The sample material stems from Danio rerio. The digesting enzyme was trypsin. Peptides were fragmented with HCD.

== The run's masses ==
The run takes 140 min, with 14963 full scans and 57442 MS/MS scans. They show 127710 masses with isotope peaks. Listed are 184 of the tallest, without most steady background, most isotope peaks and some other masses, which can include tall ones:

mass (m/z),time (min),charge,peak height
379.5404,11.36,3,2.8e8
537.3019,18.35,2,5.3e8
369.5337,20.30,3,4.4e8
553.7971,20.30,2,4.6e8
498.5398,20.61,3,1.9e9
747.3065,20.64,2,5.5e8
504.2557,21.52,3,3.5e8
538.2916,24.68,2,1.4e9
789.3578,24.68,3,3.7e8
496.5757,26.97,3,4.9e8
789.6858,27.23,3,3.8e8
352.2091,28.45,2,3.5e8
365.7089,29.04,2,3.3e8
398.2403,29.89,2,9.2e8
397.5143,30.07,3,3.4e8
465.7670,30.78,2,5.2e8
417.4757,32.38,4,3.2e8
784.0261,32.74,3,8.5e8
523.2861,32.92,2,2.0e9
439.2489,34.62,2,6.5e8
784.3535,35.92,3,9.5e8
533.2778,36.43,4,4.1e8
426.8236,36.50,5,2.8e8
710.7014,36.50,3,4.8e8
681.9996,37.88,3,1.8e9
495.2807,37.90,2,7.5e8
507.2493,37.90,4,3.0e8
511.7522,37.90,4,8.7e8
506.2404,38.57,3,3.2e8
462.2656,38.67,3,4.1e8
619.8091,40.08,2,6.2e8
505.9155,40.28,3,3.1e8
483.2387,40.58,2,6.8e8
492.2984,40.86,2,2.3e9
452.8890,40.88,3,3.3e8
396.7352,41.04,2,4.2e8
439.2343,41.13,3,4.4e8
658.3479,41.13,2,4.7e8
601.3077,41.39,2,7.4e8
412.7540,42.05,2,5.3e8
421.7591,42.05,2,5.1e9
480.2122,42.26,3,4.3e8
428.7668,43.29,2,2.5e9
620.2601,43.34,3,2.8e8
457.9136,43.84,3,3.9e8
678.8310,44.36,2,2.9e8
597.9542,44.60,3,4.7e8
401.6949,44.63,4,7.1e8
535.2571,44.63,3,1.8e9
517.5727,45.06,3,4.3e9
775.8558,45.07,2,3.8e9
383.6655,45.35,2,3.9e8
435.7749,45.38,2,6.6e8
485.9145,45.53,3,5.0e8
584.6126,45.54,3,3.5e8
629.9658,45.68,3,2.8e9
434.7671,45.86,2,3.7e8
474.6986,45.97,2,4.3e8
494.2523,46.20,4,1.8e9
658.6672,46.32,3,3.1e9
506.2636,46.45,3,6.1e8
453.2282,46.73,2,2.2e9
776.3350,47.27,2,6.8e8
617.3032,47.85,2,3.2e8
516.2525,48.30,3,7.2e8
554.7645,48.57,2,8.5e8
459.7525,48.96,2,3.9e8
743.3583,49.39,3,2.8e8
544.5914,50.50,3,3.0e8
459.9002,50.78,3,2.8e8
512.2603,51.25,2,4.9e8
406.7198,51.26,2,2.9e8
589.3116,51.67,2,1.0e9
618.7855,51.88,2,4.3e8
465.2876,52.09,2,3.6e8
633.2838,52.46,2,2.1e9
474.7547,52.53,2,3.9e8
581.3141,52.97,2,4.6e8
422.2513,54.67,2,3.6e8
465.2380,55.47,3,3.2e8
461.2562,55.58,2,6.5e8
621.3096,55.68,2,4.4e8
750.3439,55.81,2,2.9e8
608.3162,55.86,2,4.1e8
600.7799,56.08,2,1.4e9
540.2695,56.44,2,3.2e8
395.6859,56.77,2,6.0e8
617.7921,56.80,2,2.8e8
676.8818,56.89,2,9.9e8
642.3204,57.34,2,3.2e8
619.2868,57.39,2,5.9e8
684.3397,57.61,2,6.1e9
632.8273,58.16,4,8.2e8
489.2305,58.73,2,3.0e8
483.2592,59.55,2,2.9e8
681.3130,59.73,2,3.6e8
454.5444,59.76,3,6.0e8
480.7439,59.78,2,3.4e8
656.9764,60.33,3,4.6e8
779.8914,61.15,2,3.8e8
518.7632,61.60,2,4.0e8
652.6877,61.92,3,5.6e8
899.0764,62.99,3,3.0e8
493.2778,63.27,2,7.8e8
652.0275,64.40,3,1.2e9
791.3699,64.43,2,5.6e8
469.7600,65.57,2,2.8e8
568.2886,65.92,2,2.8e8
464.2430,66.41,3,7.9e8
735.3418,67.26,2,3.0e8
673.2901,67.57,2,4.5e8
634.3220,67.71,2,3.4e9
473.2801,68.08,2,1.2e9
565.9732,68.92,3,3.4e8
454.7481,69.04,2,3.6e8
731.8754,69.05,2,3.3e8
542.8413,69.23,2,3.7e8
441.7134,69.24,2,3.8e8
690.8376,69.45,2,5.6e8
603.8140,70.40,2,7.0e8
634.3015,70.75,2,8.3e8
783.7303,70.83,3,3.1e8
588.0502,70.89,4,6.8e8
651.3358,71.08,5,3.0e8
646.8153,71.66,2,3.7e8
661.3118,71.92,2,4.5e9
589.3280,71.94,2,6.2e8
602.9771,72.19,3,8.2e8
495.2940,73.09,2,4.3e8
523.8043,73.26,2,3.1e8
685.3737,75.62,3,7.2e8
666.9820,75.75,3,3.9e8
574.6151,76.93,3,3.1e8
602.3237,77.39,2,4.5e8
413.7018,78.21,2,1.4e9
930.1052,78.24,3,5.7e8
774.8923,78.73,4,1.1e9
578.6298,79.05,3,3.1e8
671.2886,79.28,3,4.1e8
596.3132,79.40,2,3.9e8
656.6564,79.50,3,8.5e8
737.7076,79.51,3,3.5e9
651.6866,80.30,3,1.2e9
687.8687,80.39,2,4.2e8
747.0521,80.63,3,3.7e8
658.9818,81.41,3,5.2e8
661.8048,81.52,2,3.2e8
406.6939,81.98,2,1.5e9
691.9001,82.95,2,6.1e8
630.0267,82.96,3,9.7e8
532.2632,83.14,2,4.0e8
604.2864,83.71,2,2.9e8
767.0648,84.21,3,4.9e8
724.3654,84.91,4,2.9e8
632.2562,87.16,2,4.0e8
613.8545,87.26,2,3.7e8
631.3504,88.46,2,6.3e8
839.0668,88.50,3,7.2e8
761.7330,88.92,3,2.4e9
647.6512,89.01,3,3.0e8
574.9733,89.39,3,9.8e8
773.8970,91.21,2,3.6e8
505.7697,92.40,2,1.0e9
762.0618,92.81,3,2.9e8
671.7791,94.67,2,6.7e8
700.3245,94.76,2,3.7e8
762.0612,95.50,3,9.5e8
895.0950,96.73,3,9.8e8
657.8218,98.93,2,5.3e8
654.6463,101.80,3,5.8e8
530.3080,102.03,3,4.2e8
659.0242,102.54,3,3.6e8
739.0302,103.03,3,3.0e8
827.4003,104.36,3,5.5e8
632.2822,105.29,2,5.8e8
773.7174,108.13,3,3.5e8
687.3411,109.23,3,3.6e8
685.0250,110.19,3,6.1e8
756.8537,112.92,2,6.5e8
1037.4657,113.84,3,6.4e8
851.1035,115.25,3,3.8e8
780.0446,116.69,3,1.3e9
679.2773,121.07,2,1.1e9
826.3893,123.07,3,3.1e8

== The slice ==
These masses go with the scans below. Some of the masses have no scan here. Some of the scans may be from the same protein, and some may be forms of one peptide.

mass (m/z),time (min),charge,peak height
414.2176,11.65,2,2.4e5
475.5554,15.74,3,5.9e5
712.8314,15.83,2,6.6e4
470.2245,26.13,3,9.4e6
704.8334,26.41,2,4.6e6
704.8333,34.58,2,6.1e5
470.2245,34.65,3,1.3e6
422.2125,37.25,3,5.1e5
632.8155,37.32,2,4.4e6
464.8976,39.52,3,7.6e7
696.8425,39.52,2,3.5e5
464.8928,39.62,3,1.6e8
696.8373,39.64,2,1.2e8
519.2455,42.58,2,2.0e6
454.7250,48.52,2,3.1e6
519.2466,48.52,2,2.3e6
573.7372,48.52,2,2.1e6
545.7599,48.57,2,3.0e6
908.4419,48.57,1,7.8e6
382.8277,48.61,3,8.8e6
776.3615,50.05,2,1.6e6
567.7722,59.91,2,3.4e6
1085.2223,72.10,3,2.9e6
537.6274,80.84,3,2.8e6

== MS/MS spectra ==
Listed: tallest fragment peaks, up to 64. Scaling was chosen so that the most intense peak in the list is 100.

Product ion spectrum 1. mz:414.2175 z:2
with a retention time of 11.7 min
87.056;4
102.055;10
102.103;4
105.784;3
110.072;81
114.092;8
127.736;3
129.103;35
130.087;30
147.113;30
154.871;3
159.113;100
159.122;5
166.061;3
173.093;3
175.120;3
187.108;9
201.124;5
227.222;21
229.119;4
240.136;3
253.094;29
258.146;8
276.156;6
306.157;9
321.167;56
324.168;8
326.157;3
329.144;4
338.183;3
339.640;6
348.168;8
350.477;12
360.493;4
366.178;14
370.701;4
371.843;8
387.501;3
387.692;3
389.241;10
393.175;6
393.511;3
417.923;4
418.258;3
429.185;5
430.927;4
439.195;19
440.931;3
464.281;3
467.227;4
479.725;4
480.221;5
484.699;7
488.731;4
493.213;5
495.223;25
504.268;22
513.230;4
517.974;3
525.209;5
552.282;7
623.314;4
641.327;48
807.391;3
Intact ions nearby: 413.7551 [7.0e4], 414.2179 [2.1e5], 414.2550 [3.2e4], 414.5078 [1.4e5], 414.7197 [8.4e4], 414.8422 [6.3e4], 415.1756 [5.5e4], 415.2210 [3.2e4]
Fragment assignments: 102.06 -> imm E; 110.07 -> imm H; 129.10 -> y1-H2O; 130.09 -> y1-NH3; 147.11 -> y1; 159.11 -> a2; 187.11 -> b2; 201.12 -> internal DL-CO; 229.12 -> internal DL; 253.09 -> internal HD; 258.15 -> y2-H2O; 276.16 -> y2; 306.16 -> b3-H2O; 321.17 -> y5 2+; 324.17 -> b3; 366.18 -> internal HDL; 370.70 -> y6 2+; 389.24 -> y3; 439.20 -> b4; 495.22 -> internal HDLE; 504.27 -> y4; 552.28 -> b5; 623.31 -> y5-H2O; 641.33 -> y5
Candidates:
1. SVHDLEK (confidence 99%)

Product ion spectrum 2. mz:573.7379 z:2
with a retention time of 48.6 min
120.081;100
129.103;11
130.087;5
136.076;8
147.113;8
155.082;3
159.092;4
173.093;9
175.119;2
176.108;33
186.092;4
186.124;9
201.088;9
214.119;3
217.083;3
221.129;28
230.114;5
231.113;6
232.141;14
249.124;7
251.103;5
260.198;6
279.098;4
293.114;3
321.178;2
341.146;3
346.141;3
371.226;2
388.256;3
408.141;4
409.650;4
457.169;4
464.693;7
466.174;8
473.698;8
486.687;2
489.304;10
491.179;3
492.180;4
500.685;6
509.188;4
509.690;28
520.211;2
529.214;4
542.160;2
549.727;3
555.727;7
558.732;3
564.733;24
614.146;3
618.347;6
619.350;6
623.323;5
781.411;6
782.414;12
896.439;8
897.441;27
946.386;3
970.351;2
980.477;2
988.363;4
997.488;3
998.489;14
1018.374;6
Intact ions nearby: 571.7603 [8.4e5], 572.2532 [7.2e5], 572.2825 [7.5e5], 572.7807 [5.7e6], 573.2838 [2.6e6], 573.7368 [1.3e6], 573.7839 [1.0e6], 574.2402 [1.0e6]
Fragment assignments: 129.10 -> y1-H2O; 130.09 -> y1-NH3; 147.11 -> y1; 173.09 -> a2; 201.09 -> b2; 321.18 -> y3; 464.69 -> y8-H2O 2+; 473.70 -> y8 2+; 529.21 -> y9-H2O 2+; 564.73 -> precursor-H2O 2+; 614.15 -> b5; 946.39 -> y8
Candidates:
1. AEMEDLVSSK + a calcium ion in place of two protons (+37.947 Da) (site open) (confidence 40%)

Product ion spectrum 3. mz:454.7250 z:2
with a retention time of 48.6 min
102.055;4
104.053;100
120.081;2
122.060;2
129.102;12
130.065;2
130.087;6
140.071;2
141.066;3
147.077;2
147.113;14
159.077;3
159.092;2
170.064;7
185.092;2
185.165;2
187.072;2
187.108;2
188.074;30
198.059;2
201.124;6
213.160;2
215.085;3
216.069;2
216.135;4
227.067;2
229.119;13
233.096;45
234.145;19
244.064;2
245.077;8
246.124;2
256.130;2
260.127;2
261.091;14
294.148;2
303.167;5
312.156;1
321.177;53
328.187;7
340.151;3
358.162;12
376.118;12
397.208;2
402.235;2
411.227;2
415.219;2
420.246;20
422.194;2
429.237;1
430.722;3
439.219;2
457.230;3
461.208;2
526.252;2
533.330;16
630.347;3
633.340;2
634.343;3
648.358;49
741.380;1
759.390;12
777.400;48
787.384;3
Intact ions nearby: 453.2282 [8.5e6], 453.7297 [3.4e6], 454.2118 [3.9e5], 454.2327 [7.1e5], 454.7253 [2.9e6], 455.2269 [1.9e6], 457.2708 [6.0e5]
Fragment assignments: 102.06 -> imm E; 104.05 -> imm M; 129.10 -> y1-H2O; 130.09 -> y1-NH3; 147.11 -> y1; 185.17 -> internal LV-CO; 187.11 -> internal VS; 201.12 -> internal DL-CO; 213.16 -> internal LV; 216.14 -> y2-H2O; 227.07 -> internal ED-H2O; 229.12 -> internal DL; 233.10 -> a2; 234.15 -> y2; 245.08 -> internal ED; 261.09 -> b2; 303.17 -> y3-H2O; 321.18 -> y3; 328.19 -> internal DLV; 340.15 -> internal EDL-H2O; 358.16 -> internal EDL; 376.12 -> b3; 402.24 -> y4-H2O; 415.22 -> internal DLVS; 420.25 -> y4; 457.23 -> internal EDLV; 533.33 -> y5; 630.35 -> y6-H2O; 648.36 -> y6; 759.39 -> y7-H2O; 777.40 -> y7
Candidates:
1. MEDLVSSK (confidence 99%)

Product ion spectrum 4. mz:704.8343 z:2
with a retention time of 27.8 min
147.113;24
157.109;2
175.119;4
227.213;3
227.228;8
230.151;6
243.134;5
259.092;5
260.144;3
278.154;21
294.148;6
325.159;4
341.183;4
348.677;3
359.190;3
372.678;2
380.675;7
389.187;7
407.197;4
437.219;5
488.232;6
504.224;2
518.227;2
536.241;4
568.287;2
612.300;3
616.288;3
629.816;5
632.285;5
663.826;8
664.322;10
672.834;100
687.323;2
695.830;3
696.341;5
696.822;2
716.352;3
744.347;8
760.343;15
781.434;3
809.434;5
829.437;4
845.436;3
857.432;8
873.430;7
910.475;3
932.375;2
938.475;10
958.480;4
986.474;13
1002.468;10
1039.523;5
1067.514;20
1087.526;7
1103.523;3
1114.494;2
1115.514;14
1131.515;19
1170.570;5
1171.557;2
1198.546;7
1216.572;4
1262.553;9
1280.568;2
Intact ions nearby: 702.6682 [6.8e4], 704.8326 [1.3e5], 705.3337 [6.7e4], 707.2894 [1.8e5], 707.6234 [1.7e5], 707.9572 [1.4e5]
Fragment assignments: 147.11 -> y1; 260.14 -> y2-H2O; 278.15 -> y2; 380.68 -> b6 2+; 389.19 -> y3-H2O; 407.20 -> y3; 437.22 -> b7 2+; 504.22 -> b4; 518.23 -> y4-H2O; 536.24 -> y4; 568.29 -> b5-CH4SO; 632.29 -> b5; 672.83 -> precursor-CH4SO 2+; 695.83 -> precursor-H2O 2+; 696.34 -> b6-CH4SO; 760.34 -> b6; 809.43 -> b7-CH4SO; 845.44 -> a7; 873.43 -> b7; 938.48 -> b8-CH4SO; 1002.47 -> b8; 1067.51 -> b9-CH4SO; 1103.52 -> a9; 1114.49 -> b9-NH3; 1131.52 -> b9; 1262.55 -> b10
Candidates:
1. RAM(ox)EQQLEEMK (confidence 99%)

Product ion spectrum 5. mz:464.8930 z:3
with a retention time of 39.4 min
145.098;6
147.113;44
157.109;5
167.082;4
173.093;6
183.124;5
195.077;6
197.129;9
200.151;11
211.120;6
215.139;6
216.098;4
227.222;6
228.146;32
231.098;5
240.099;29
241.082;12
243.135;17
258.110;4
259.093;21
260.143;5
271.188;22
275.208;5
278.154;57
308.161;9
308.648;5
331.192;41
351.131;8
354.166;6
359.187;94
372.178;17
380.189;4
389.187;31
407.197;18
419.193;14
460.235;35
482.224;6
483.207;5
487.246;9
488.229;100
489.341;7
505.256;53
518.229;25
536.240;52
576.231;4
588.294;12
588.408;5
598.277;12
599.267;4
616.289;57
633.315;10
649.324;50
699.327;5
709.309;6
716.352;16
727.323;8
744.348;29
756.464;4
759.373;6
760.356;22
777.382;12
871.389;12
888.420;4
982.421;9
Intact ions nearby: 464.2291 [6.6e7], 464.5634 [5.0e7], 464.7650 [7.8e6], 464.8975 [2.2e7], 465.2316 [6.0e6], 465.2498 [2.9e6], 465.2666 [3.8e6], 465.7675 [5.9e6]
Relative to scan 4, this peptide measures about 16.00 Da lighter. The peaks in common include scan 4's y1, y2, y3 and y4. Shifted by that mass: scan 4's b4 to 488.23, b5 to 616.29, b6 to 744.35.
Fragment assignments: 147.11 -> y1; 200.15 -> a2; 211.12 -> b2-NH3; 215.14 -> internal LE-CO; 228.15 -> b2; 231.10 -> internal EE-CO; 240.10 -> internal EQ-H2O; 241.08 -> internal EE-H2O; 243.14 -> internal LE; 258.11 -> internal EQ; 259.09 -> internal EE; 260.14 -> y2-H2O; 278.15 -> y2; 308.65 -> b5 2+; 331.19 -> a3; 354.17 -> internal LEE-H2O; 359.19 -> b3; 372.18 -> internal LEE; 380.19 -> y6-H2O 2+; 389.19 -> y3-H2O; 407.20 -> y3; 460.24 -> a4; 488.23 -> b4; 518.23 -> y4-H2O; 536.24 -> y4; 588.29 -> a5; 598.28 -> b5-H2O; 599.27 -> b5-NH3; 616.29 -> b5; 649.32 -> y5; 716.35 -> a6; 727.32 -> b6-NH3; 744.35 -> b6; 759.37 -> y6-H2O; 760.36 -> y6-NH3; 777.38 -> y6; 888.42 -> y7-NH3
Candidates:
1. RAMEQQLEEMK (confidence 99%)

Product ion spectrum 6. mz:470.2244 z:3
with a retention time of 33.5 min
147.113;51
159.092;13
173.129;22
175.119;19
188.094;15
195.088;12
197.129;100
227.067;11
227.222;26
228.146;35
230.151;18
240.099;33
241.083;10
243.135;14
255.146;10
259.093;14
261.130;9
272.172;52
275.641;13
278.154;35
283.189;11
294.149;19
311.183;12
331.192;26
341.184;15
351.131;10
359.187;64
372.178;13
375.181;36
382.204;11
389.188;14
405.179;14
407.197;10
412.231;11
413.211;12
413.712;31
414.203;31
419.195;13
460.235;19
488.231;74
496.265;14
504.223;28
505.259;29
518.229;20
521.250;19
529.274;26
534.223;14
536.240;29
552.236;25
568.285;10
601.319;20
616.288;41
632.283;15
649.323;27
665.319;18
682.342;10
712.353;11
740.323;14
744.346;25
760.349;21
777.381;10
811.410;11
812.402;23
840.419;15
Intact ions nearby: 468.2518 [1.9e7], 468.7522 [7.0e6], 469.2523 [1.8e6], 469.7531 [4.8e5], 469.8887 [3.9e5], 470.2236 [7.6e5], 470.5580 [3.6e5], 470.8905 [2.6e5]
The same neutral mass as scan 4, at another charge, but 6 min later. Shared peaks include that scan's b4, b5, b6, y1, y2, y3 and y4.
Fragment assignments: 147.11 -> y1; 188.09 -> b3 2+; 228.15 -> b2; 261.13 -> y2-NH3; 278.15 -> y2; 311.18 -> b3-CH4SO; 372.18 -> internal LEE; 375.18 -> b3; 389.19 -> y3-H2O; 407.20 -> y3; 504.22 -> b4; 518.23 -> y4-H2O; 536.24 -> y4; 568.29 -> b5-CH4SO; 632.28 -> b5; 649.32 -> y5; 760.35 -> b6; 777.38 -> y6
Candidates:
1. RAM(ox)EQQLEEMK (confidence 95%)

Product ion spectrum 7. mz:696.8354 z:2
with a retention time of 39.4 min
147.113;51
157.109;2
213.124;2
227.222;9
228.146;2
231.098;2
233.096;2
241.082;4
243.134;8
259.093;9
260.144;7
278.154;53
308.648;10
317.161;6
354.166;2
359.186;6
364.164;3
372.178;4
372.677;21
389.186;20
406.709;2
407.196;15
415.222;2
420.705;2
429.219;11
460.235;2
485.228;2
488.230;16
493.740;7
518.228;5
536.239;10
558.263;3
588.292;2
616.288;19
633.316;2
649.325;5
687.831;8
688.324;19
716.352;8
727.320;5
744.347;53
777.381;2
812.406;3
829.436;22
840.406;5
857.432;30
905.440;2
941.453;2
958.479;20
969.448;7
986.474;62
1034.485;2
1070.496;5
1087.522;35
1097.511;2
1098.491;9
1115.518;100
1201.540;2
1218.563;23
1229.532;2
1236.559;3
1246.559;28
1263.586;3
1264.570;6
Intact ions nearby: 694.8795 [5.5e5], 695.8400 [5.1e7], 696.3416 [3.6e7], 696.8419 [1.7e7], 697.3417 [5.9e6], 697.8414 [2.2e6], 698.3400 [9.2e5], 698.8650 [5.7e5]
The same neutral mass as scan 5, at another charge and at about the same time. The peaks in common include that scan's b5 2+, b6, y1, y2, y3, y4, y5 and y6.
Fragment assignments: 147.11 -> y1; 228.15 -> b2; 231.10 -> internal EE-CO; 241.08 -> internal EE-H2O; 243.13 -> internal LE; 259.09 -> internal EE; 260.14 -> y2-H2O; 278.15 -> y2; 308.65 -> b5 2+; 354.17 -> internal LEE-H2O; 359.19 -> b3; 364.16 -> b6-NH3 2+; 372.18 -> internal LEE; 372.68 -> b6 2+; 389.19 -> y3-H2O; 407.20 -> y3; 420.71 -> b7-NH3 2+; 429.22 -> b7 2+; 460.24 -> a4; 485.23 -> b8-NH3 2+; 488.23 -> b4; 493.74 -> b8 2+; 518.23 -> y4-H2O; 536.24 -> y4; 558.26 -> b9 2+; 588.29 -> a5; 616.29 -> b5; 649.33 -> y5; 687.83 -> precursor-H2O 2+; 688.32 -> precursor-NH3 2+; 716.35 -> a6; 727.32 -> b6-NH3; 744.35 -> b6; 777.38 -> y6; 829.44 -> a7; 840.41 -> b7-NH3; 857.43 -> b7; 905.44 -> y7; 958.48 -> a8; 969.45 -> b8-NH3; 986.47 -> b8; 1034.49 -> y8; 1087.52 -> a9; 1097.51 -> b9-H2O; 1098.49 -> b9-NH3; 1115.52 -> b9; 1218.56 -> a10; 1229.53 -> b10-NH3; 1236.56 -> y10; 1246.56 -> b10
Candidates:
1. RAMEQQLEEMK (confidence 99%)

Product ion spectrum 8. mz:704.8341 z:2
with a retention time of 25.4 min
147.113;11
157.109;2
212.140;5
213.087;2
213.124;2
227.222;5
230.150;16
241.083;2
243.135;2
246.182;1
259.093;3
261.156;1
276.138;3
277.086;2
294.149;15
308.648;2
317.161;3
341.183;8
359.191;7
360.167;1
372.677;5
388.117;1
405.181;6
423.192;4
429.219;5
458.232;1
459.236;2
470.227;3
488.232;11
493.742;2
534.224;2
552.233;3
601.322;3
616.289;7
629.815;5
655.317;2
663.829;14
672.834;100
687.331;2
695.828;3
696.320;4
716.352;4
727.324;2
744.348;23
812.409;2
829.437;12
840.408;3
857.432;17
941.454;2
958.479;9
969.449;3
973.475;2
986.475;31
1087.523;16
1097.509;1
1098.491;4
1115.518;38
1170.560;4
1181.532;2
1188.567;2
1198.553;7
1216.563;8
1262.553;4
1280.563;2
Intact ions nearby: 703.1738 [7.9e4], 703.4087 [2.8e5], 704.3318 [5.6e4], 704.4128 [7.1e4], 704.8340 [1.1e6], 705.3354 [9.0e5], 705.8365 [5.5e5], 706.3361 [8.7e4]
Relative to scan 5, the neutral mass is about 16.00 Da heavier. The peaks in common include that scan's b3, b4, b5, b5 2+, b6 and y1. Moved by the same mass: scan 5's y2 to 294.15, y3 to 423.19, y4 to 552.23.
Fragment assignments: 147.11 -> y1; 230.15 -> y2-CH4SO; 241.08 -> internal EE-H2O; 243.14 -> internal LE; 259.09 -> internal EE; 276.14 -> y2-H2O; 277.09 -> internal EM(ox); 294.15 -> y2; 308.65 -> b5 2+; 359.19 -> b3; 372.68 -> b6 2+; 405.18 -> y3-H2O; 423.19 -> y3; 429.22 -> b7 2+; 488.23 -> b4; 493.74 -> b8 2+; 534.22 -> y4-H2O; 552.23 -> y4; 601.32 -> y5-CH4SO; 616.29 -> b5; 672.83 -> precursor-CH4SO 2+; 695.83 -> precursor-H2O 2+; 696.32 -> precursor-NH3 2+; 716.35 -> a6; 727.32 -> b6-NH3; 744.35 -> b6; 829.44 -> a7; 840.41 -> b7-NH3; 857.43 -> b7; 958.48 -> a8; 969.45 -> b8-NH3; 986.48 -> b8; 1087.52 -> a9; 1097.51 -> b9-H2O; 1098.49 -> b9-NH3; 1115.52 -> b9; 1188.57 -> y10-CH4SO; 1198.55 -> b10-CH4SO; 1262.55 -> b10
Candidates:
1. RAMEQQLEEM(ox)K (confidence 99%)

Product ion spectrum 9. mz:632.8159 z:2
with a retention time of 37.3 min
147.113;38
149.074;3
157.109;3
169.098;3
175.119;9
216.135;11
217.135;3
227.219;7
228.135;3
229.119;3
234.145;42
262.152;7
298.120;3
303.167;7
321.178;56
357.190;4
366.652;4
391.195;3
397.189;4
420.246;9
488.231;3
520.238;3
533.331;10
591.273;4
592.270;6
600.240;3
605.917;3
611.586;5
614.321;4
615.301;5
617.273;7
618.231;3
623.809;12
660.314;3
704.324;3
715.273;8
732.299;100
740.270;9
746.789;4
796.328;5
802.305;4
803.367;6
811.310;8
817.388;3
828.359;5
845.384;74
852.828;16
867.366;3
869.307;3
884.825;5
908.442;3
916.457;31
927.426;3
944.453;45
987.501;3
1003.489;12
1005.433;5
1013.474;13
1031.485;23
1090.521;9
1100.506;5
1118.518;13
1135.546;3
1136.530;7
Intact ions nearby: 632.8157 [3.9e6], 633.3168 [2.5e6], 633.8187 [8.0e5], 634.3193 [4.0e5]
Against scan 3, this peptide measures about 356.18 Da heavier. Shared peaks include scan 3's y1, y2, y3, y4 and y5. Shifted by that mass: that scan's b2 to 617.27 (b5 here), b3 to 732.30 (b6 here).
Fragment assignments: 147.11 -> y1; 216.14 -> y2-H2O; 229.12 -> internal DL; 234.15 -> y2; 303.17 -> y3-H2O; 321.18 -> y3; 357.19 -> b3; 366.65 -> b6 2+; 420.25 -> y4; 488.23 -> b4; 533.33 -> y5; 600.24 -> b5-NH3; 617.27 -> b5; 623.81 -> precursor-H2O 2+; 715.27 -> b6-NH3; 732.30 -> b6; 817.39 -> a7; 828.36 -> b7-NH3; 845.38 -> b7; 908.44 -> y8; 916.46 -> a8; 927.43 -> b8-NH3; 944.45 -> b8; 1003.49 -> a9; 1013.47 -> b9-H2O; 1031.49 -> b9; 1090.52 -> y10-H2O; 1100.51 -> b10-H2O; 1118.52 -> b10
Candidates:
1. RAEMEDLVSSK (confidence 99%)

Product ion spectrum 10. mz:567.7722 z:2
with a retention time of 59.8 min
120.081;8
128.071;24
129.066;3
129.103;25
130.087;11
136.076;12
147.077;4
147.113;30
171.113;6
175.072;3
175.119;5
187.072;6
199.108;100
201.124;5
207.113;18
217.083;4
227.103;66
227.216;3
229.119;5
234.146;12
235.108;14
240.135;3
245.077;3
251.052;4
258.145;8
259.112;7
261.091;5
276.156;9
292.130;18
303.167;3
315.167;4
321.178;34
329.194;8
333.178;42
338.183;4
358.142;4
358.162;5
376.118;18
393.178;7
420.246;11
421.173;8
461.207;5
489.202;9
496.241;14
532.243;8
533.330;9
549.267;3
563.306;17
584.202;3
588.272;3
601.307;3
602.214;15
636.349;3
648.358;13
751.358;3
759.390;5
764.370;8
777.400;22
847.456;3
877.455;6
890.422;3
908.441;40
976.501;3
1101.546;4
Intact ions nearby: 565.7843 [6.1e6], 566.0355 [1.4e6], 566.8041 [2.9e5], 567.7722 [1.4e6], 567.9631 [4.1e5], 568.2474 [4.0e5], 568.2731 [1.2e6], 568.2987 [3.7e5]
Against scan 9, the neutral mass is about 130.09 Da lighter. Recurring here: that scan's y1, y2, y3, y4, y5 and y8. Moved by the same mass: scan 9's b3 to 227.10 (b2 here), b4 to 358.14 (b3 here), b6 to 602.21 (b5 here).
Fragment assignments: 129.10 -> y1-H2O; 130.09 -> y1-NH3; 147.08 -> internal SS-CO; 147.11 -> y1; 175.07 -> internal SS; 199.11 -> a2; 201.12 -> internal DL-CO; 217.08 -> internal ED-CO; 227.10 -> b2; 229.12 -> internal DL; 234.15 -> y2; 245.08 -> internal ED; 261.09 -> internal EM; 303.17 -> y3-H2O; 321.18 -> y3; 358.14 -> b3; 358.16 -> internal EDL; 376.12 -> internal MED; 420.25 -> y4; 489.20 -> internal MEDL; 533.33 -> y5; 584.20 -> b5-H2O; 602.21 -> b5; 648.36 -> y6; 759.39 -> y7-H2O; 777.40 -> y7; 908.44 -> y8
Candidates:
1. (+26)-AEMEDLVSSK (confidence 80%)

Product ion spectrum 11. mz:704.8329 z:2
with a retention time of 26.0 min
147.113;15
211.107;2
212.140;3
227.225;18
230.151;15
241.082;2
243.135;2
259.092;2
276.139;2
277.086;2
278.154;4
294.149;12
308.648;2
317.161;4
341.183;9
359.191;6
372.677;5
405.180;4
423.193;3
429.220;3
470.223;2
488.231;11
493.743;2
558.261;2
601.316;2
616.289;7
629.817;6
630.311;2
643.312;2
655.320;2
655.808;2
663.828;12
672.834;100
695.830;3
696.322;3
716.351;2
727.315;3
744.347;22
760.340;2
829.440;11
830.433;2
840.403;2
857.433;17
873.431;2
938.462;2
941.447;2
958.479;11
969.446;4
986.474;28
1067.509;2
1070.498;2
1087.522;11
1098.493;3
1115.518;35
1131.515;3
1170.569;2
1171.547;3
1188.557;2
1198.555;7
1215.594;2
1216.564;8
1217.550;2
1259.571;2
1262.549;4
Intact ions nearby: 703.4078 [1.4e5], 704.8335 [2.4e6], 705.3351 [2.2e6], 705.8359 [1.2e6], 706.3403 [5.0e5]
Same precursor as scan 8. The peaks in common include scan 8's b7 2+, b8, b8 2+, b9, b10, y1, y2 and y3.
Fragment assignments: 147.11 -> y1; 230.15 -> y2-CH4SO; 241.08 -> internal EE-H2O; 243.14 -> internal LE; 259.09 -> internal EE; 276.14 -> y2-H2O; 277.09 -> internal EM(ox); 294.15 -> y2; 308.65 -> b5 2+; 359.19 -> b3; 372.68 -> b6 2+; 405.18 -> y3-H2O; 423.19 -> y3; 429.22 -> b7 2+; 470.22 -> b4-H2O; 488.23 -> b4; 493.74 -> b8 2+; 558.26 -> b9 2+; 616.29 -> b5; 672.83 -> precursor-CH4SO 2+; 695.83 -> precursor-H2O 2+; 696.32 -> precursor-NH3 2+; 716.35 -> a6; 727.32 -> b6-NH3; 744.35 -> b6; 829.44 -> a7; 840.40 -> b7-NH3; 857.43 -> b7; 958.48 -> a8; 969.45 -> b8-NH3; 986.47 -> b8; 1087.52 -> a9; 1098.49 -> b9-NH3; 1115.52 -> b9; 1188.56 -> y10-CH4SO; 1198.56 -> b10-CH4SO; 1262.55 -> b10
Candidates:
1. RAMEQQLEEM(ox)K (confidence 99%)

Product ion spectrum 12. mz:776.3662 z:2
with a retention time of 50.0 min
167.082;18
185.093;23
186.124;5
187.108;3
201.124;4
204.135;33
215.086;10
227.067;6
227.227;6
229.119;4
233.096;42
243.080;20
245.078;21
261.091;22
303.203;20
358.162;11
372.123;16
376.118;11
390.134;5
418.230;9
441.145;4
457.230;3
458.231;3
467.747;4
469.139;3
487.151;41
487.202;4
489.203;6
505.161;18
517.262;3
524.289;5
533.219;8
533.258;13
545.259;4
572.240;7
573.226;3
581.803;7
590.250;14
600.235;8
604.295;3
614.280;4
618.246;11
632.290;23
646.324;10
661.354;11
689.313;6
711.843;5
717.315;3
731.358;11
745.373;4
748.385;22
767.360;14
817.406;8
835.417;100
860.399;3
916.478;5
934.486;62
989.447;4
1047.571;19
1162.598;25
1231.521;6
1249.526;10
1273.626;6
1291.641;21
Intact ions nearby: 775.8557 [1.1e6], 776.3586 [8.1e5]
Fragment assignments: 186.12 -> y2-H2O; 187.11 -> y2-NH3; 201.12 -> internal DL-CO; 204.14 -> y2; 227.07 -> internal ED-H2O; 229.12 -> internal DL; 233.10 -> a2; 243.08 -> b2-H2O; 245.08 -> internal ED; 261.09 -> b2; 303.20 -> y3; 358.16 -> internal EDL; 372.12 -> b3-H2O; 376.12 -> internal MED; 390.13 -> b3; 418.23 -> y4; 457.23 -> internal EDLV; 467.75 -> y9 2+; 487.15 -> b4-H2O; 489.20 -> internal MEDL; 505.16 -> b4; 524.29 -> y10 2+; 533.26 -> y5; 581.80 -> y11 2+; 590.25 -> a5; 600.24 -> b5-H2O; 618.25 -> b5; 646.32 -> y12 2+; 661.35 -> y6; 711.84 -> y13 2+; 717.32 -> b6; 731.36 -> y7-NH3; 748.39 -> y7; 767.36 -> precursor-H2O 2+; 817.41 -> y8-H2O; 835.42 -> y8; 916.48 -> y9-H2O; 934.49 -> y9; 1047.57 -> y10; 1162.60 -> y11; 1231.52 -> b11-H2O; 1249.53 -> b11; 1273.63 -> y12-H2O; 1291.64 -> y12
Candidates:
1. EMEDLVSSKDDVGK (confidence 99%)

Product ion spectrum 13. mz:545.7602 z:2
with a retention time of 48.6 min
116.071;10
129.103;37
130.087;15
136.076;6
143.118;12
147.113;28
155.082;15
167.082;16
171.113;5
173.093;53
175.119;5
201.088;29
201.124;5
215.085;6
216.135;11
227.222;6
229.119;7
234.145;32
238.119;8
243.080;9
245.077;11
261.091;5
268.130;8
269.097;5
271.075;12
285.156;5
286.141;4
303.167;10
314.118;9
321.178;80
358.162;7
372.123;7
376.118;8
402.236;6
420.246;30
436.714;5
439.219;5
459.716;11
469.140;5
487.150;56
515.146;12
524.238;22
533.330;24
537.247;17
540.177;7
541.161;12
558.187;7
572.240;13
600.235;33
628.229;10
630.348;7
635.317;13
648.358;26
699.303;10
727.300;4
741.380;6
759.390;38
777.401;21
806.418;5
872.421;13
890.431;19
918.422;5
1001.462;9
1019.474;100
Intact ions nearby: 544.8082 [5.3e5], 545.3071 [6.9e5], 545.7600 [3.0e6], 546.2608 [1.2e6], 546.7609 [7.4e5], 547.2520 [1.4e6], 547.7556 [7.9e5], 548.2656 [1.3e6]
Relative to scan 9, the neutral mass is about 174.11 Da lighter. Recurring here: scan 9's y1, y2, y3, y4 and y5. Shifted by that mass: scan 9's b6 to 558.19 (b5 here).
Fragment assignments: 129.10 -> y1-H2O; 130.09 -> y1-NH3; 147.11 -> y1; 173.09 -> a2; 201.09 -> b2; 201.12 -> internal DL-CO; 215.09 -> internal ME(-h2o)-CO; 216.14 -> y2-H2O; 229.12 -> internal DL; 234.15 -> y2; 243.08 -> internal ME(-h2o); 261.09 -> internal EM; 303.17 -> y3-H2O; 314.12 -> b3-H2O; 321.18 -> y3; 372.12 -> internal EME(-h2o); 402.24 -> y4-H2O; 420.25 -> y4; 436.71 -> y8-H2O 2+; 439.22 -> internal E(-h2o)DLV; 487.15 -> internal EME(-h2o)D; 533.33 -> y5; 537.25 -> precursor-NH3 2+; 540.18 -> b5-H2O; 558.19 -> b5; 630.35 -> y6-H2O; 648.36 -> y6; 741.38 -> y7-H2O; 759.39 -> y7; 872.42 -> y8-H2O; 890.43 -> y8; 1001.46 -> y9-H2O; 1019.47 -> y9
Candidates:
1. AEME(-h2o)DLVSSK (confidence 80%)
2. AEMED(-h2o)LVSSK (confidence 10%)
The peaks do not settle the modification site.

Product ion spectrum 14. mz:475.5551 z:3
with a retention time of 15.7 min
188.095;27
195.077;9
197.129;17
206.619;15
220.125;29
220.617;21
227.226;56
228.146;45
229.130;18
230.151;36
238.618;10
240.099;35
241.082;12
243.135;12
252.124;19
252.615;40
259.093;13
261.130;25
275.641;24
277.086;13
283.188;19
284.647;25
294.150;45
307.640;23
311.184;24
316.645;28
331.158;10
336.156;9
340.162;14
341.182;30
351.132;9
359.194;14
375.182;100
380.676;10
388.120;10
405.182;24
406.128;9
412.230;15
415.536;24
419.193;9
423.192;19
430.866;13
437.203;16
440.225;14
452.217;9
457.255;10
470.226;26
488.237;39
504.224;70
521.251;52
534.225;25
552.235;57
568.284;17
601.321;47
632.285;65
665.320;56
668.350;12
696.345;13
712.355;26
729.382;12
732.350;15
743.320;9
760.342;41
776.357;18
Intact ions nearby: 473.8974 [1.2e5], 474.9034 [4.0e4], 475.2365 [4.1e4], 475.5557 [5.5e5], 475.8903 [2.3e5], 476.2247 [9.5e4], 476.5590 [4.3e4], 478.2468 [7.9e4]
Against scan 4, this peptide measures about 15.99 Da heavier. The peaks in common include that scan's b4, b5, b6 and b6 2+. Moved by the same mass: that scan's y2 to 294.15, y3 to 423.19, y4 to 552.24.
Fragment assignments: 188.10 -> b3 2+; 228.15 -> b2; 230.15 -> y2-CH4SO; 241.08 -> internal EE-H2O; 243.14 -> internal LE; 252.62 -> b4 2+; 259.09 -> internal EE; 277.09 -> internal M(ox)E; 294.15 -> y2; 307.64 -> b5-H2O 2+; 311.18 -> b3-CH4SO; 316.65 -> b5 2+; 359.19 -> y3-CH4SO; 375.18 -> b3; 380.68 -> b6 2+; 388.12 -> internal EEM(ox)-H2O; 405.18 -> y3-H2O; 406.13 -> internal EEM(ox); 423.19 -> y3; 440.23 -> b4-CH4SO; 452.22 -> y7-H2O 2+; 488.24 -> y4-CH4SO; 504.22 -> b4; 534.23 -> y4-H2O; 552.24 -> y4; 568.28 -> b5-CH4SO; 601.32 -> y5-CH4SO; 632.29 -> b5; 665.32 -> y5; 696.35 -> b6-CH4SO; 729.38 -> y6-CH4SO; 732.35 -> a6; 743.32 -> b6-NH3; 760.34 -> b6; 776.36 -> y6-NH3
Candidates:
1. RAM(ox)EQQLEEM(ox)K (confidence 99%)

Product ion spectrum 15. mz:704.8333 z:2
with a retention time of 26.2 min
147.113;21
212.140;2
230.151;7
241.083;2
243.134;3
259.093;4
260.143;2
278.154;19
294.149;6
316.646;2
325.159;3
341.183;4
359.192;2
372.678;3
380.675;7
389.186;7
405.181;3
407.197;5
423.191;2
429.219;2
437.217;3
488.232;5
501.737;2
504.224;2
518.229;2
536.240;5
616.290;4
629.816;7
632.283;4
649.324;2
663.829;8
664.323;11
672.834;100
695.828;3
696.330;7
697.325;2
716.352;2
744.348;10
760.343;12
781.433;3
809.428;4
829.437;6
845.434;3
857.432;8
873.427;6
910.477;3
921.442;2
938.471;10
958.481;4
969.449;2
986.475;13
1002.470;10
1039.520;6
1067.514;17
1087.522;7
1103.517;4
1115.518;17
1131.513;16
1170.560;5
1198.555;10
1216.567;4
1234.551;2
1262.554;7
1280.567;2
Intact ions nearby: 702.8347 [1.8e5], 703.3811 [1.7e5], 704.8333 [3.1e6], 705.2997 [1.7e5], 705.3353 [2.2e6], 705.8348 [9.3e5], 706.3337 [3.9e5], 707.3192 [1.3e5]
Same neutral mass as scan 6, in a different charge state, but 7 min earlier. Shared peaks include that scan's b4, b5, b6, y1, y2, y3, y4 and y5.
Fragment assignments: 147.11 -> y1; 260.14 -> y2-H2O; 278.15 -> y2; 316.65 -> b5 2+; 380.68 -> b6 2+; 389.19 -> y3-H2O; 407.20 -> y3; 437.22 -> b7 2+; 501.74 -> b8 2+; 504.22 -> b4; 518.23 -> y4-H2O; 536.24 -> y4; 632.28 -> b5; 649.32 -> y5; 672.83 -> precursor-CH4SO 2+; 695.83 -> precursor-H2O 2+; 760.34 -> b6; 809.43 -> b7-CH4SO; 845.43 -> a7; 873.43 -> b7; 938.47 -> b8-CH4SO; 1002.47 -> b8; 1067.51 -> b9-CH4SO; 1103.52 -> a9; 1131.51 -> b9; 1198.56 -> b10-CH4SO; 1234.55 -> y10-H2O; 1262.55 -> b10
Candidates:
1. RAM(ox)EQQLEEMK (confidence 99%)

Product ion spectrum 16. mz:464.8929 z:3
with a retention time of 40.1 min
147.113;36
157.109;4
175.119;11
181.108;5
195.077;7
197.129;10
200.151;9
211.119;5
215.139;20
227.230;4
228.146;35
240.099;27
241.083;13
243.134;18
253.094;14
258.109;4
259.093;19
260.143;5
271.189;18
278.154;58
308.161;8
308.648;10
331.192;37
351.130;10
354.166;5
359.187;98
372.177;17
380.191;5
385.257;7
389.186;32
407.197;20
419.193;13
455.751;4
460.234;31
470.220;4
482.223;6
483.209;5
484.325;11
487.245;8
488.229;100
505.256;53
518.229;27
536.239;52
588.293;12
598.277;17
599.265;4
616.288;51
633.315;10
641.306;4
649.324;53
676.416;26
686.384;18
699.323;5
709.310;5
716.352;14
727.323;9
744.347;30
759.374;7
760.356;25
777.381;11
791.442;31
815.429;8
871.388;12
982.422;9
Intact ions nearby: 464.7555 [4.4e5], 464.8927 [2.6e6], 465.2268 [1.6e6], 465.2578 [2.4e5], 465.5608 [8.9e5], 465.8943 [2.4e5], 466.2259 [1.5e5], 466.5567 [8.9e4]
Same precursor as scan 5. Recurring here: scan 5's b5 2+, b6, y1, y2, y3, y4, y5 and y6.
Fragment assignments: 147.11 -> y1; 200.15 -> a2; 211.12 -> b2-NH3; 215.14 -> internal LE-CO; 228.15 -> b2; 240.10 -> internal EQ-H2O; 241.08 -> internal EE-H2O; 243.13 -> internal LE; 258.11 -> internal EQ; 259.09 -> internal EE; 260.14 -> y2-H2O; 278.15 -> y2; 308.65 -> b5 2+; 331.19 -> a3; 354.17 -> internal LEE-H2O; 359.19 -> b3; 372.18 -> internal LEE; 380.19 -> y6-H2O 2+; 389.19 -> y3-H2O; 407.20 -> y3; 460.23 -> a4; 470.22 -> b4-H2O; 488.23 -> b4; 518.23 -> y4-H2O; 536.24 -> y4; 588.29 -> a5; 598.28 -> b5-H2O; 599.27 -> b5-NH3; 616.29 -> b5; 649.32 -> y5; 716.35 -> a6; 727.32 -> b6-NH3; 744.35 -> b6; 759.37 -> y6-H2O; 760.36 -> y6-NH3; 777.38 -> y6
Candidates:
1. RAMEQQLEEMK (confidence 99%)

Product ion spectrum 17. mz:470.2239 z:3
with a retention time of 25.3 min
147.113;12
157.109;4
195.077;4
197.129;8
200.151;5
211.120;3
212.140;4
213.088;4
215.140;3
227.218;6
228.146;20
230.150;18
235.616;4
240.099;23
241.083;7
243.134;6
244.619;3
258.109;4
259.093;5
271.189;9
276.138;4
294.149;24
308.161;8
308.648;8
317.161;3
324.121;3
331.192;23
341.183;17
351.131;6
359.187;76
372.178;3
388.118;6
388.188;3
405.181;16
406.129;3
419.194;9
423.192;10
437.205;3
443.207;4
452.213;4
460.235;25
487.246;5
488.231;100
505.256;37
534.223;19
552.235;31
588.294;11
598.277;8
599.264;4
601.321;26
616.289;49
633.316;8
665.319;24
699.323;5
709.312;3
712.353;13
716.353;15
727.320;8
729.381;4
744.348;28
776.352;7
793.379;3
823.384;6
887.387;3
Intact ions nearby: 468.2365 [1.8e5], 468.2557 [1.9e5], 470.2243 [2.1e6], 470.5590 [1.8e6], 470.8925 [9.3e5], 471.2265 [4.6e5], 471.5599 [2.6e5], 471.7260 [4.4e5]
The same neutral mass as scan 11, at another charge. The peaks in common include that scan's b3, b4, b5, b5 2+, b6, y1, y2 and y3.
Fragment assignments: 147.11 -> y1; 200.15 -> a2; 211.12 -> b2-NH3; 215.14 -> internal LE-CO; 228.15 -> b2; 230.15 -> y2-CH4SO; 235.62 -> b4-H2O 2+; 240.10 -> internal EQ-H2O; 241.08 -> internal EE-H2O; 243.13 -> internal LE; 244.62 -> b4 2+; 258.11 -> internal EQ; 259.09 -> internal EE; 276.14 -> y2-H2O; 294.15 -> y2; 308.65 -> b5 2+; 331.19 -> a3; 359.19 -> b3; 372.18 -> internal LEE; 388.12 -> internal EEM(ox)-H2O; 388.19 -> y6-H2O 2+; 405.18 -> y3-H2O; 406.13 -> internal EEM(ox); 423.19 -> y3; 452.21 -> y7-H2O 2+; 460.24 -> a4; 488.23 -> b4; 534.22 -> y4-H2O; 552.24 -> y4; 588.29 -> a5; 598.28 -> b5-H2O; 599.26 -> b5-NH3; 601.32 -> y5-CH4SO; 616.29 -> b5; 665.32 -> y5; 716.35 -> a6; 727.32 -> b6-NH3; 729.38 -> y6-CH4SO; 744.35 -> b6; 776.35 -> y6-NH3; 793.38 -> y6
Candidates:
1. RAMEQQLEEM(ox)K (confidence 99%)

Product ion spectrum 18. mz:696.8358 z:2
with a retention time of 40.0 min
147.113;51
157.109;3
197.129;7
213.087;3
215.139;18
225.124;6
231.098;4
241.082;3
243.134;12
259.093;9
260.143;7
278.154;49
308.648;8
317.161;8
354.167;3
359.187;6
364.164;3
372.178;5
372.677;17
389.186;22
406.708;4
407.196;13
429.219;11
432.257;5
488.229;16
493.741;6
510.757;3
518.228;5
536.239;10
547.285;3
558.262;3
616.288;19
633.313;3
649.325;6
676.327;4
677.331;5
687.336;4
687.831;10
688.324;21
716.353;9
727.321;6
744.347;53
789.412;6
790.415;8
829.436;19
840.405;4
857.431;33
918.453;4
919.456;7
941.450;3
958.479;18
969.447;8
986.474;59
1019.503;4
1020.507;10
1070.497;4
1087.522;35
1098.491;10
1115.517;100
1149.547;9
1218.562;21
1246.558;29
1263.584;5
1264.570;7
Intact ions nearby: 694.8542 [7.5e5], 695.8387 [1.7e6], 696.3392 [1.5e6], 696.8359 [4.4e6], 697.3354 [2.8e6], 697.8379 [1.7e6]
Same neutral mass as scan 5, at another charge. The peaks in common include that scan's b5, b5 2+, b6, y1, y2, y3, y4 and y5.
Fragment assignments: 147.11 -> y1; 215.14 -> internal LE-CO; 225.12 -> internal LE-H2O; 231.10 -> internal EE-CO; 241.08 -> internal EE-H2O; 243.13 -> internal LE; 259.09 -> internal EE; 260.14 -> y2-H2O; 278.15 -> y2; 308.65 -> b5 2+; 354.17 -> internal LEE-H2O; 359.19 -> b3; 364.16 -> b6-NH3 2+; 372.18 -> internal LEE; 372.68 -> b6 2+; 389.19 -> y3-H2O; 407.20 -> y3; 429.22 -> b7 2+; 488.23 -> b4; 493.74 -> b8 2+; 518.23 -> y4-H2O; 536.24 -> y4; 558.26 -> b9 2+; 616.29 -> b5; 649.33 -> y5; 687.83 -> precursor-H2O 2+; 688.32 -> precursor-NH3 2+; 716.35 -> a6; 727.32 -> b6-NH3; 744.35 -> b6; 829.44 -> a7; 840.41 -> b7-NH3; 857.43 -> b7; 958.48 -> a8; 969.45 -> b8-NH3; 986.47 -> b8; 1087.52 -> a9; 1098.49 -> b9-NH3; 1115.52 -> b9; 1218.56 -> y10-H2O; 1246.56 -> b10
Candidates:
1. RAMEQQLEEMK (confidence 99%)

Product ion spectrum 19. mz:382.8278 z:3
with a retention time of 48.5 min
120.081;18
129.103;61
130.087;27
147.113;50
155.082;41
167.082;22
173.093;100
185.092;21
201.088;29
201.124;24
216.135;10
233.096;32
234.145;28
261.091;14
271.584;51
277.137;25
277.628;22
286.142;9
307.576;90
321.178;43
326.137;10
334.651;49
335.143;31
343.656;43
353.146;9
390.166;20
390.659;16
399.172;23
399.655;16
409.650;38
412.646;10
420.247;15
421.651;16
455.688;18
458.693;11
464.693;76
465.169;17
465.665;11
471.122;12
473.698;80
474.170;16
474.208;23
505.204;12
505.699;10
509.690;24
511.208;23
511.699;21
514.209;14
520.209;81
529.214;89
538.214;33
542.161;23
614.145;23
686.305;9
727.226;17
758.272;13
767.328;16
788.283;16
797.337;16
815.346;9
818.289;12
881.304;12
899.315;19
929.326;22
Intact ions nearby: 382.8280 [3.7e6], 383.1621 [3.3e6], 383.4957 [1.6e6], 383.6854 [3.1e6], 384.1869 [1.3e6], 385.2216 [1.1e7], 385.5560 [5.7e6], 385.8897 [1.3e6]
Compared with scan 9, this peptide measures about 118.16 Da lighter. The peaks in common include scan 9's y1, y2, y3 and y4. Shifted by that mass: that scan's b6 to 614.15 (b5 here), b7 to 727.23 (b6 here).
Fragment assignments: 129.10 -> y1-H2O; 130.09 -> y1-NH3; 147.11 -> y1; 173.09 -> a2; 201.09 -> b2; 216.14 -> y2-H2O; 233.10 -> internal EM-CO; 234.15 -> y2; 261.09 -> internal EM; 321.18 -> y3; 334.65 -> y6-H2O 2+; 335.14 -> y6-NH3 2+; 343.66 -> y6 2+; 399.17 -> y7-H2O 2+; 420.25 -> y4; 464.69 -> y8-H2O 2+; 473.70 -> y8 2+; 529.21 -> y9-H2O 2+; 538.21 -> y9 2+; 614.15 -> b5; 686.31 -> y6; 727.23 -> b6; 797.34 -> y7-H2O; 815.35 -> y7
Candidates:
1. AEMEDLVSSK with a calcium ion in place of two protons (+37.947 Da) (unlocalised) (confidence 90%)

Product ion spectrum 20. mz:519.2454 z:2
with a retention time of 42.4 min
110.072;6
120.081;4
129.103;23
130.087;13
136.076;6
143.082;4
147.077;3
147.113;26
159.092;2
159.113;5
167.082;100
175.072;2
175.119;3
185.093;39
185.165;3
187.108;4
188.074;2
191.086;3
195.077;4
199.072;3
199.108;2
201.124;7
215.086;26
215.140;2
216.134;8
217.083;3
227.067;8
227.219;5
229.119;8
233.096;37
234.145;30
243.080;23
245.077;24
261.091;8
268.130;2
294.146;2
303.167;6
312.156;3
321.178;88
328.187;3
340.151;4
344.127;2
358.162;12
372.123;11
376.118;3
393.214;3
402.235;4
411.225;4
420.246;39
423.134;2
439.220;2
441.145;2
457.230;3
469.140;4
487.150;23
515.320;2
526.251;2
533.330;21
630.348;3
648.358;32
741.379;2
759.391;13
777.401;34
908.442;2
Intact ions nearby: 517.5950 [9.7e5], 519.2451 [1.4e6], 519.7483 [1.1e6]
Relative to scan 3, the neutral mass is about 129.04 Da heavier. Recurring here: scan 3's y1, y2, y3, y4, y5, y6 and y7.
Fragment assignments: 129.10 -> y1-H2O; 130.09 -> y1-NH3; 147.08 -> internal SS-CO; 147.11 -> y1; 159.11 -> internal VS-CO; 175.07 -> internal SS; 187.11 -> internal VS; 201.12 -> internal DL-CO; 216.13 -> y2-H2O; 217.08 -> internal ED-CO; 227.07 -> internal ED-H2O; 229.12 -> internal DL; 233.10 -> a2; 234.15 -> y2; 243.08 -> b2-H2O; 245.08 -> internal ED; 261.09 -> b2; 303.17 -> y3-H2O; 321.18 -> y3; 328.19 -> internal DLV; 340.15 -> internal EDL-H2O; 358.16 -> internal EDL; 372.12 -> b3-H2O; 376.12 -> internal MED; 402.24 -> y4-H2O; 420.25 -> y4; 457.23 -> internal EDLV; 487.15 -> b4-H2O; 515.32 -> y5-H2O; 533.33 -> y5; 630.35 -> y6-H2O; 648.36 -> y6; 759.39 -> y7-H2O; 777.40 -> y7; 908.44 -> y8
Candidates:
1. EMEDLVSSK (confidence 99%)

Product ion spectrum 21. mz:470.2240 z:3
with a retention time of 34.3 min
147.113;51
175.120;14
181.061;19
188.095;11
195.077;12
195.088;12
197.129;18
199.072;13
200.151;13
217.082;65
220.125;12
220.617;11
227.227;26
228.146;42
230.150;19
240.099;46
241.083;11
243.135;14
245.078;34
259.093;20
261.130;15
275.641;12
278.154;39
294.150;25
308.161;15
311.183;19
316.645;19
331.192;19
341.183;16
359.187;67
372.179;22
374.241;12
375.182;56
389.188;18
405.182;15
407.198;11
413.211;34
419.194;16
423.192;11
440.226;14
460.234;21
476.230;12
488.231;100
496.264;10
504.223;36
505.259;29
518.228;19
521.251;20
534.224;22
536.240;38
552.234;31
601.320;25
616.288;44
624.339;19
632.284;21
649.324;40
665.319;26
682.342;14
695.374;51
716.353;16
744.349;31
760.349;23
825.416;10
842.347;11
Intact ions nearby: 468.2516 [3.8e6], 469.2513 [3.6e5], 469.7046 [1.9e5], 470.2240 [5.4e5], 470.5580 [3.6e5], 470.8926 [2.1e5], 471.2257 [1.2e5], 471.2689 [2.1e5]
Same precursor as scan 6. The peaks in common include scan 6's b4, b5, b6, y1, y2, y3, y4 and y5.
Fragment assignments: 147.11 -> y1; 188.10 -> b3 2+; 200.15 -> a2; 228.15 -> b2; 261.13 -> y2-NH3; 278.15 -> y2; 311.18 -> b3-CH4SO; 316.65 -> b5 2+; 372.18 -> internal LEE; 375.18 -> b3; 389.19 -> y3-H2O; 407.20 -> y3; 440.23 -> b4-CH4SO; 476.23 -> a4; 504.22 -> b4; 518.23 -> y4-H2O; 536.24 -> y4; 632.28 -> b5; 649.32 -> y5; 760.35 -> b6
Candidates:
1. RAM(ox)EQQLEEMK (confidence 75%)
2. RAMEQQLEEM(ox)K (confidence 20%)
The peaks do not settle the modification site.

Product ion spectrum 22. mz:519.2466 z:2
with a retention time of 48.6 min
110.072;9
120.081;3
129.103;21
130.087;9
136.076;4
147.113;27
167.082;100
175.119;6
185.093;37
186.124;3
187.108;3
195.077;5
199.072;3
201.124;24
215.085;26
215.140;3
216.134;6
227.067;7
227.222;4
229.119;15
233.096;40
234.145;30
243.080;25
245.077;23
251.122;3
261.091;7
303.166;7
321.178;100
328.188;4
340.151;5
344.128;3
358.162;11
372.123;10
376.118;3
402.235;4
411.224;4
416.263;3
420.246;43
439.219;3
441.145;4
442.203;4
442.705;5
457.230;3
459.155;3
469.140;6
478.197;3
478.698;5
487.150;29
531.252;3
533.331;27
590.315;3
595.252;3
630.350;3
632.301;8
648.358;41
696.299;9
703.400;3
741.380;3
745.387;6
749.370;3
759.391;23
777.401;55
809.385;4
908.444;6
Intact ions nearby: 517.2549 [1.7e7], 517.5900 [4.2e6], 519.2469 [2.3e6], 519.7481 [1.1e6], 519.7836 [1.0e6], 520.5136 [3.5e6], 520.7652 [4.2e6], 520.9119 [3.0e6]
The same precursor as scan 20, but 6 min later. Recurring here: scan 20's y1, y2, y3, y4, y5, y6, y7 and y8.
Fragment assignments: 129.10 -> y1-H2O; 130.09 -> y1-NH3; 147.11 -> y1; 187.11 -> internal VS; 201.12 -> internal DL-CO; 216.13 -> y2-H2O; 227.07 -> internal ED-H2O; 229.12 -> internal DL; 233.10 -> a2; 234.15 -> y2; 243.08 -> b2-H2O; 245.08 -> internal ED; 261.09 -> b2; 303.17 -> y3-H2O; 321.18 -> y3; 328.19 -> internal DLV; 340.15 -> internal EDL-H2O; 358.16 -> internal EDL; 372.12 -> b3-H2O; 376.12 -> internal MED; 402.24 -> y4-H2O; 420.25 -> y4; 457.23 -> internal EDLV; 487.15 -> b4-H2O; 533.33 -> y5; 630.35 -> y6-H2O; 648.36 -> y6; 759.39 -> y7-H2O; 777.40 -> y7; 908.44 -> y8
Candidates:
1. EMEDLVSSK (confidence 99%)

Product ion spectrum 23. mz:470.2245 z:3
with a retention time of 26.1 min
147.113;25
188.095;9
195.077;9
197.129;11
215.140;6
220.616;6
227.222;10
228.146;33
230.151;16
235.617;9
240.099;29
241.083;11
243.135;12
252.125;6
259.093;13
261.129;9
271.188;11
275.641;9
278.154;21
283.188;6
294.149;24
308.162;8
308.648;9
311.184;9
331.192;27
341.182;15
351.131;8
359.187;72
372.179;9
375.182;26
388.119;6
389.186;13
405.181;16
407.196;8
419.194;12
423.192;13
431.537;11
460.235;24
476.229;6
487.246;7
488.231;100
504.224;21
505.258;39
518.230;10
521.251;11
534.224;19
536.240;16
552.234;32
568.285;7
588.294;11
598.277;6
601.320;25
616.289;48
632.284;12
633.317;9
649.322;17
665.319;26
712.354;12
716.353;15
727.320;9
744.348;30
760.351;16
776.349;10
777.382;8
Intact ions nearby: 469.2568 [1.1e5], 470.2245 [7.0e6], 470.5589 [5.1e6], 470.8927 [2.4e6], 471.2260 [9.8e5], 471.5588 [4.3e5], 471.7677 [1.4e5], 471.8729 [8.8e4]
Same neutral mass as scan 11, at another charge and at about the same time. The peaks in common include scan 11's b3, b4, b5, b5 2+, b6, y1, y2 and y3.
Fragment assignments: 147.11 -> y1; 215.14 -> internal LE-CO; 228.15 -> b2; 230.15 -> y2-CH4SO; 235.62 -> b4-H2O 2+; 241.08 -> internal EE-H2O; 243.14 -> internal LE; 259.09 -> internal EE; 294.15 -> y2; 308.65 -> b5 2+; 331.19 -> a3; 359.19 -> b3; 372.18 -> internal LEE; 405.18 -> y3-H2O; 423.19 -> y3; 460.24 -> a4; 488.23 -> b4; 534.22 -> y4-H2O; 552.23 -> y4; 588.29 -> a5; 598.28 -> b5-H2O; 601.32 -> y5-CH4SO; 616.29 -> b5; 665.32 -> y5; 716.35 -> a6; 727.32 -> b6-NH3; 744.35 -> b6; 776.35 -> y6-NH3
Candidates:
1. RAMEQQLEEM(ox)K (confidence 99%)

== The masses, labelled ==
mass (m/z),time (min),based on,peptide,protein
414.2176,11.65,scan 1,SVHDLEK,myh9b
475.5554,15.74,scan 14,RAM(ox)EQQLEEM(ox)K,myh9b
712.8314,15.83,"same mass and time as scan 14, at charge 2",RAM(ox)EQQLEEM(ox)K,myh9b
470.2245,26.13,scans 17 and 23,RAMEQQLEEM(ox)K,myh9b
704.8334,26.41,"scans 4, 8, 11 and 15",RAMEQQLEEM(ox)K,myh9b
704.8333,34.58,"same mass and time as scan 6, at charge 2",RAM(ox)EQQLEEMK,myh9b
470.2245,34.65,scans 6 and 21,RAM(ox)EQQLEEMK,myh9b
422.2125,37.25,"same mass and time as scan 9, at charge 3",RAEMEDLVSSK,myh9b
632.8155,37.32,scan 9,RAEMEDLVSSK,myh9b
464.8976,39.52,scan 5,RAMEQQLEEMK,myh9b
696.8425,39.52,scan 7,RAMEQQLEEMK,myh9b
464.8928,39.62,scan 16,RAMEQQLEEMK,myh9b
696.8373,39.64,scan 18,RAMEQQLEEMK,myh9b
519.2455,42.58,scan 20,EMEDLVSSK,myh9b
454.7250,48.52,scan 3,MEDLVSSK,myh9b
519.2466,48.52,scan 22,EMEDLVSSK,myh9b
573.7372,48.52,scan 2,AEMEDLVSSK + a calcium ion in place of two protons (+37.947 Da) (site open) (only a guess),"myh9b, if the peptide is right"
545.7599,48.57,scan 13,AEME(-h2o)DLVSSK (site uncertain),myh9b
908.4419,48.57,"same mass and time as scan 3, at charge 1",MEDLVSSK,myh9b
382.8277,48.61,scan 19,AEMEDLVSSK with a calcium ion in place of two protons (+37.947 Da); the site is not settled,myh9b
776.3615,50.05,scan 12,EMEDLVSSKDDVGK,myh9b
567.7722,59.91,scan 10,(+26)-AEMEDLVSSK (uncertain),"myh9b, if the peptide is right"
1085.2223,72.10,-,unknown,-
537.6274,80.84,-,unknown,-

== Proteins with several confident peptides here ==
- Scans 1, 3, 4, 5, 6, 7, 8, 9, 11, 12, 13, 14, 15, 16, 17, 18, 19, 20, 21, 22 and 23: 7 peptides of Myosin-9 isoform X1 (myh9b, A0AC58J082). These scans cover residues 1506-1528 and 1531-1541 of its 1960 residues. Scans 2 and 10 may belong here too.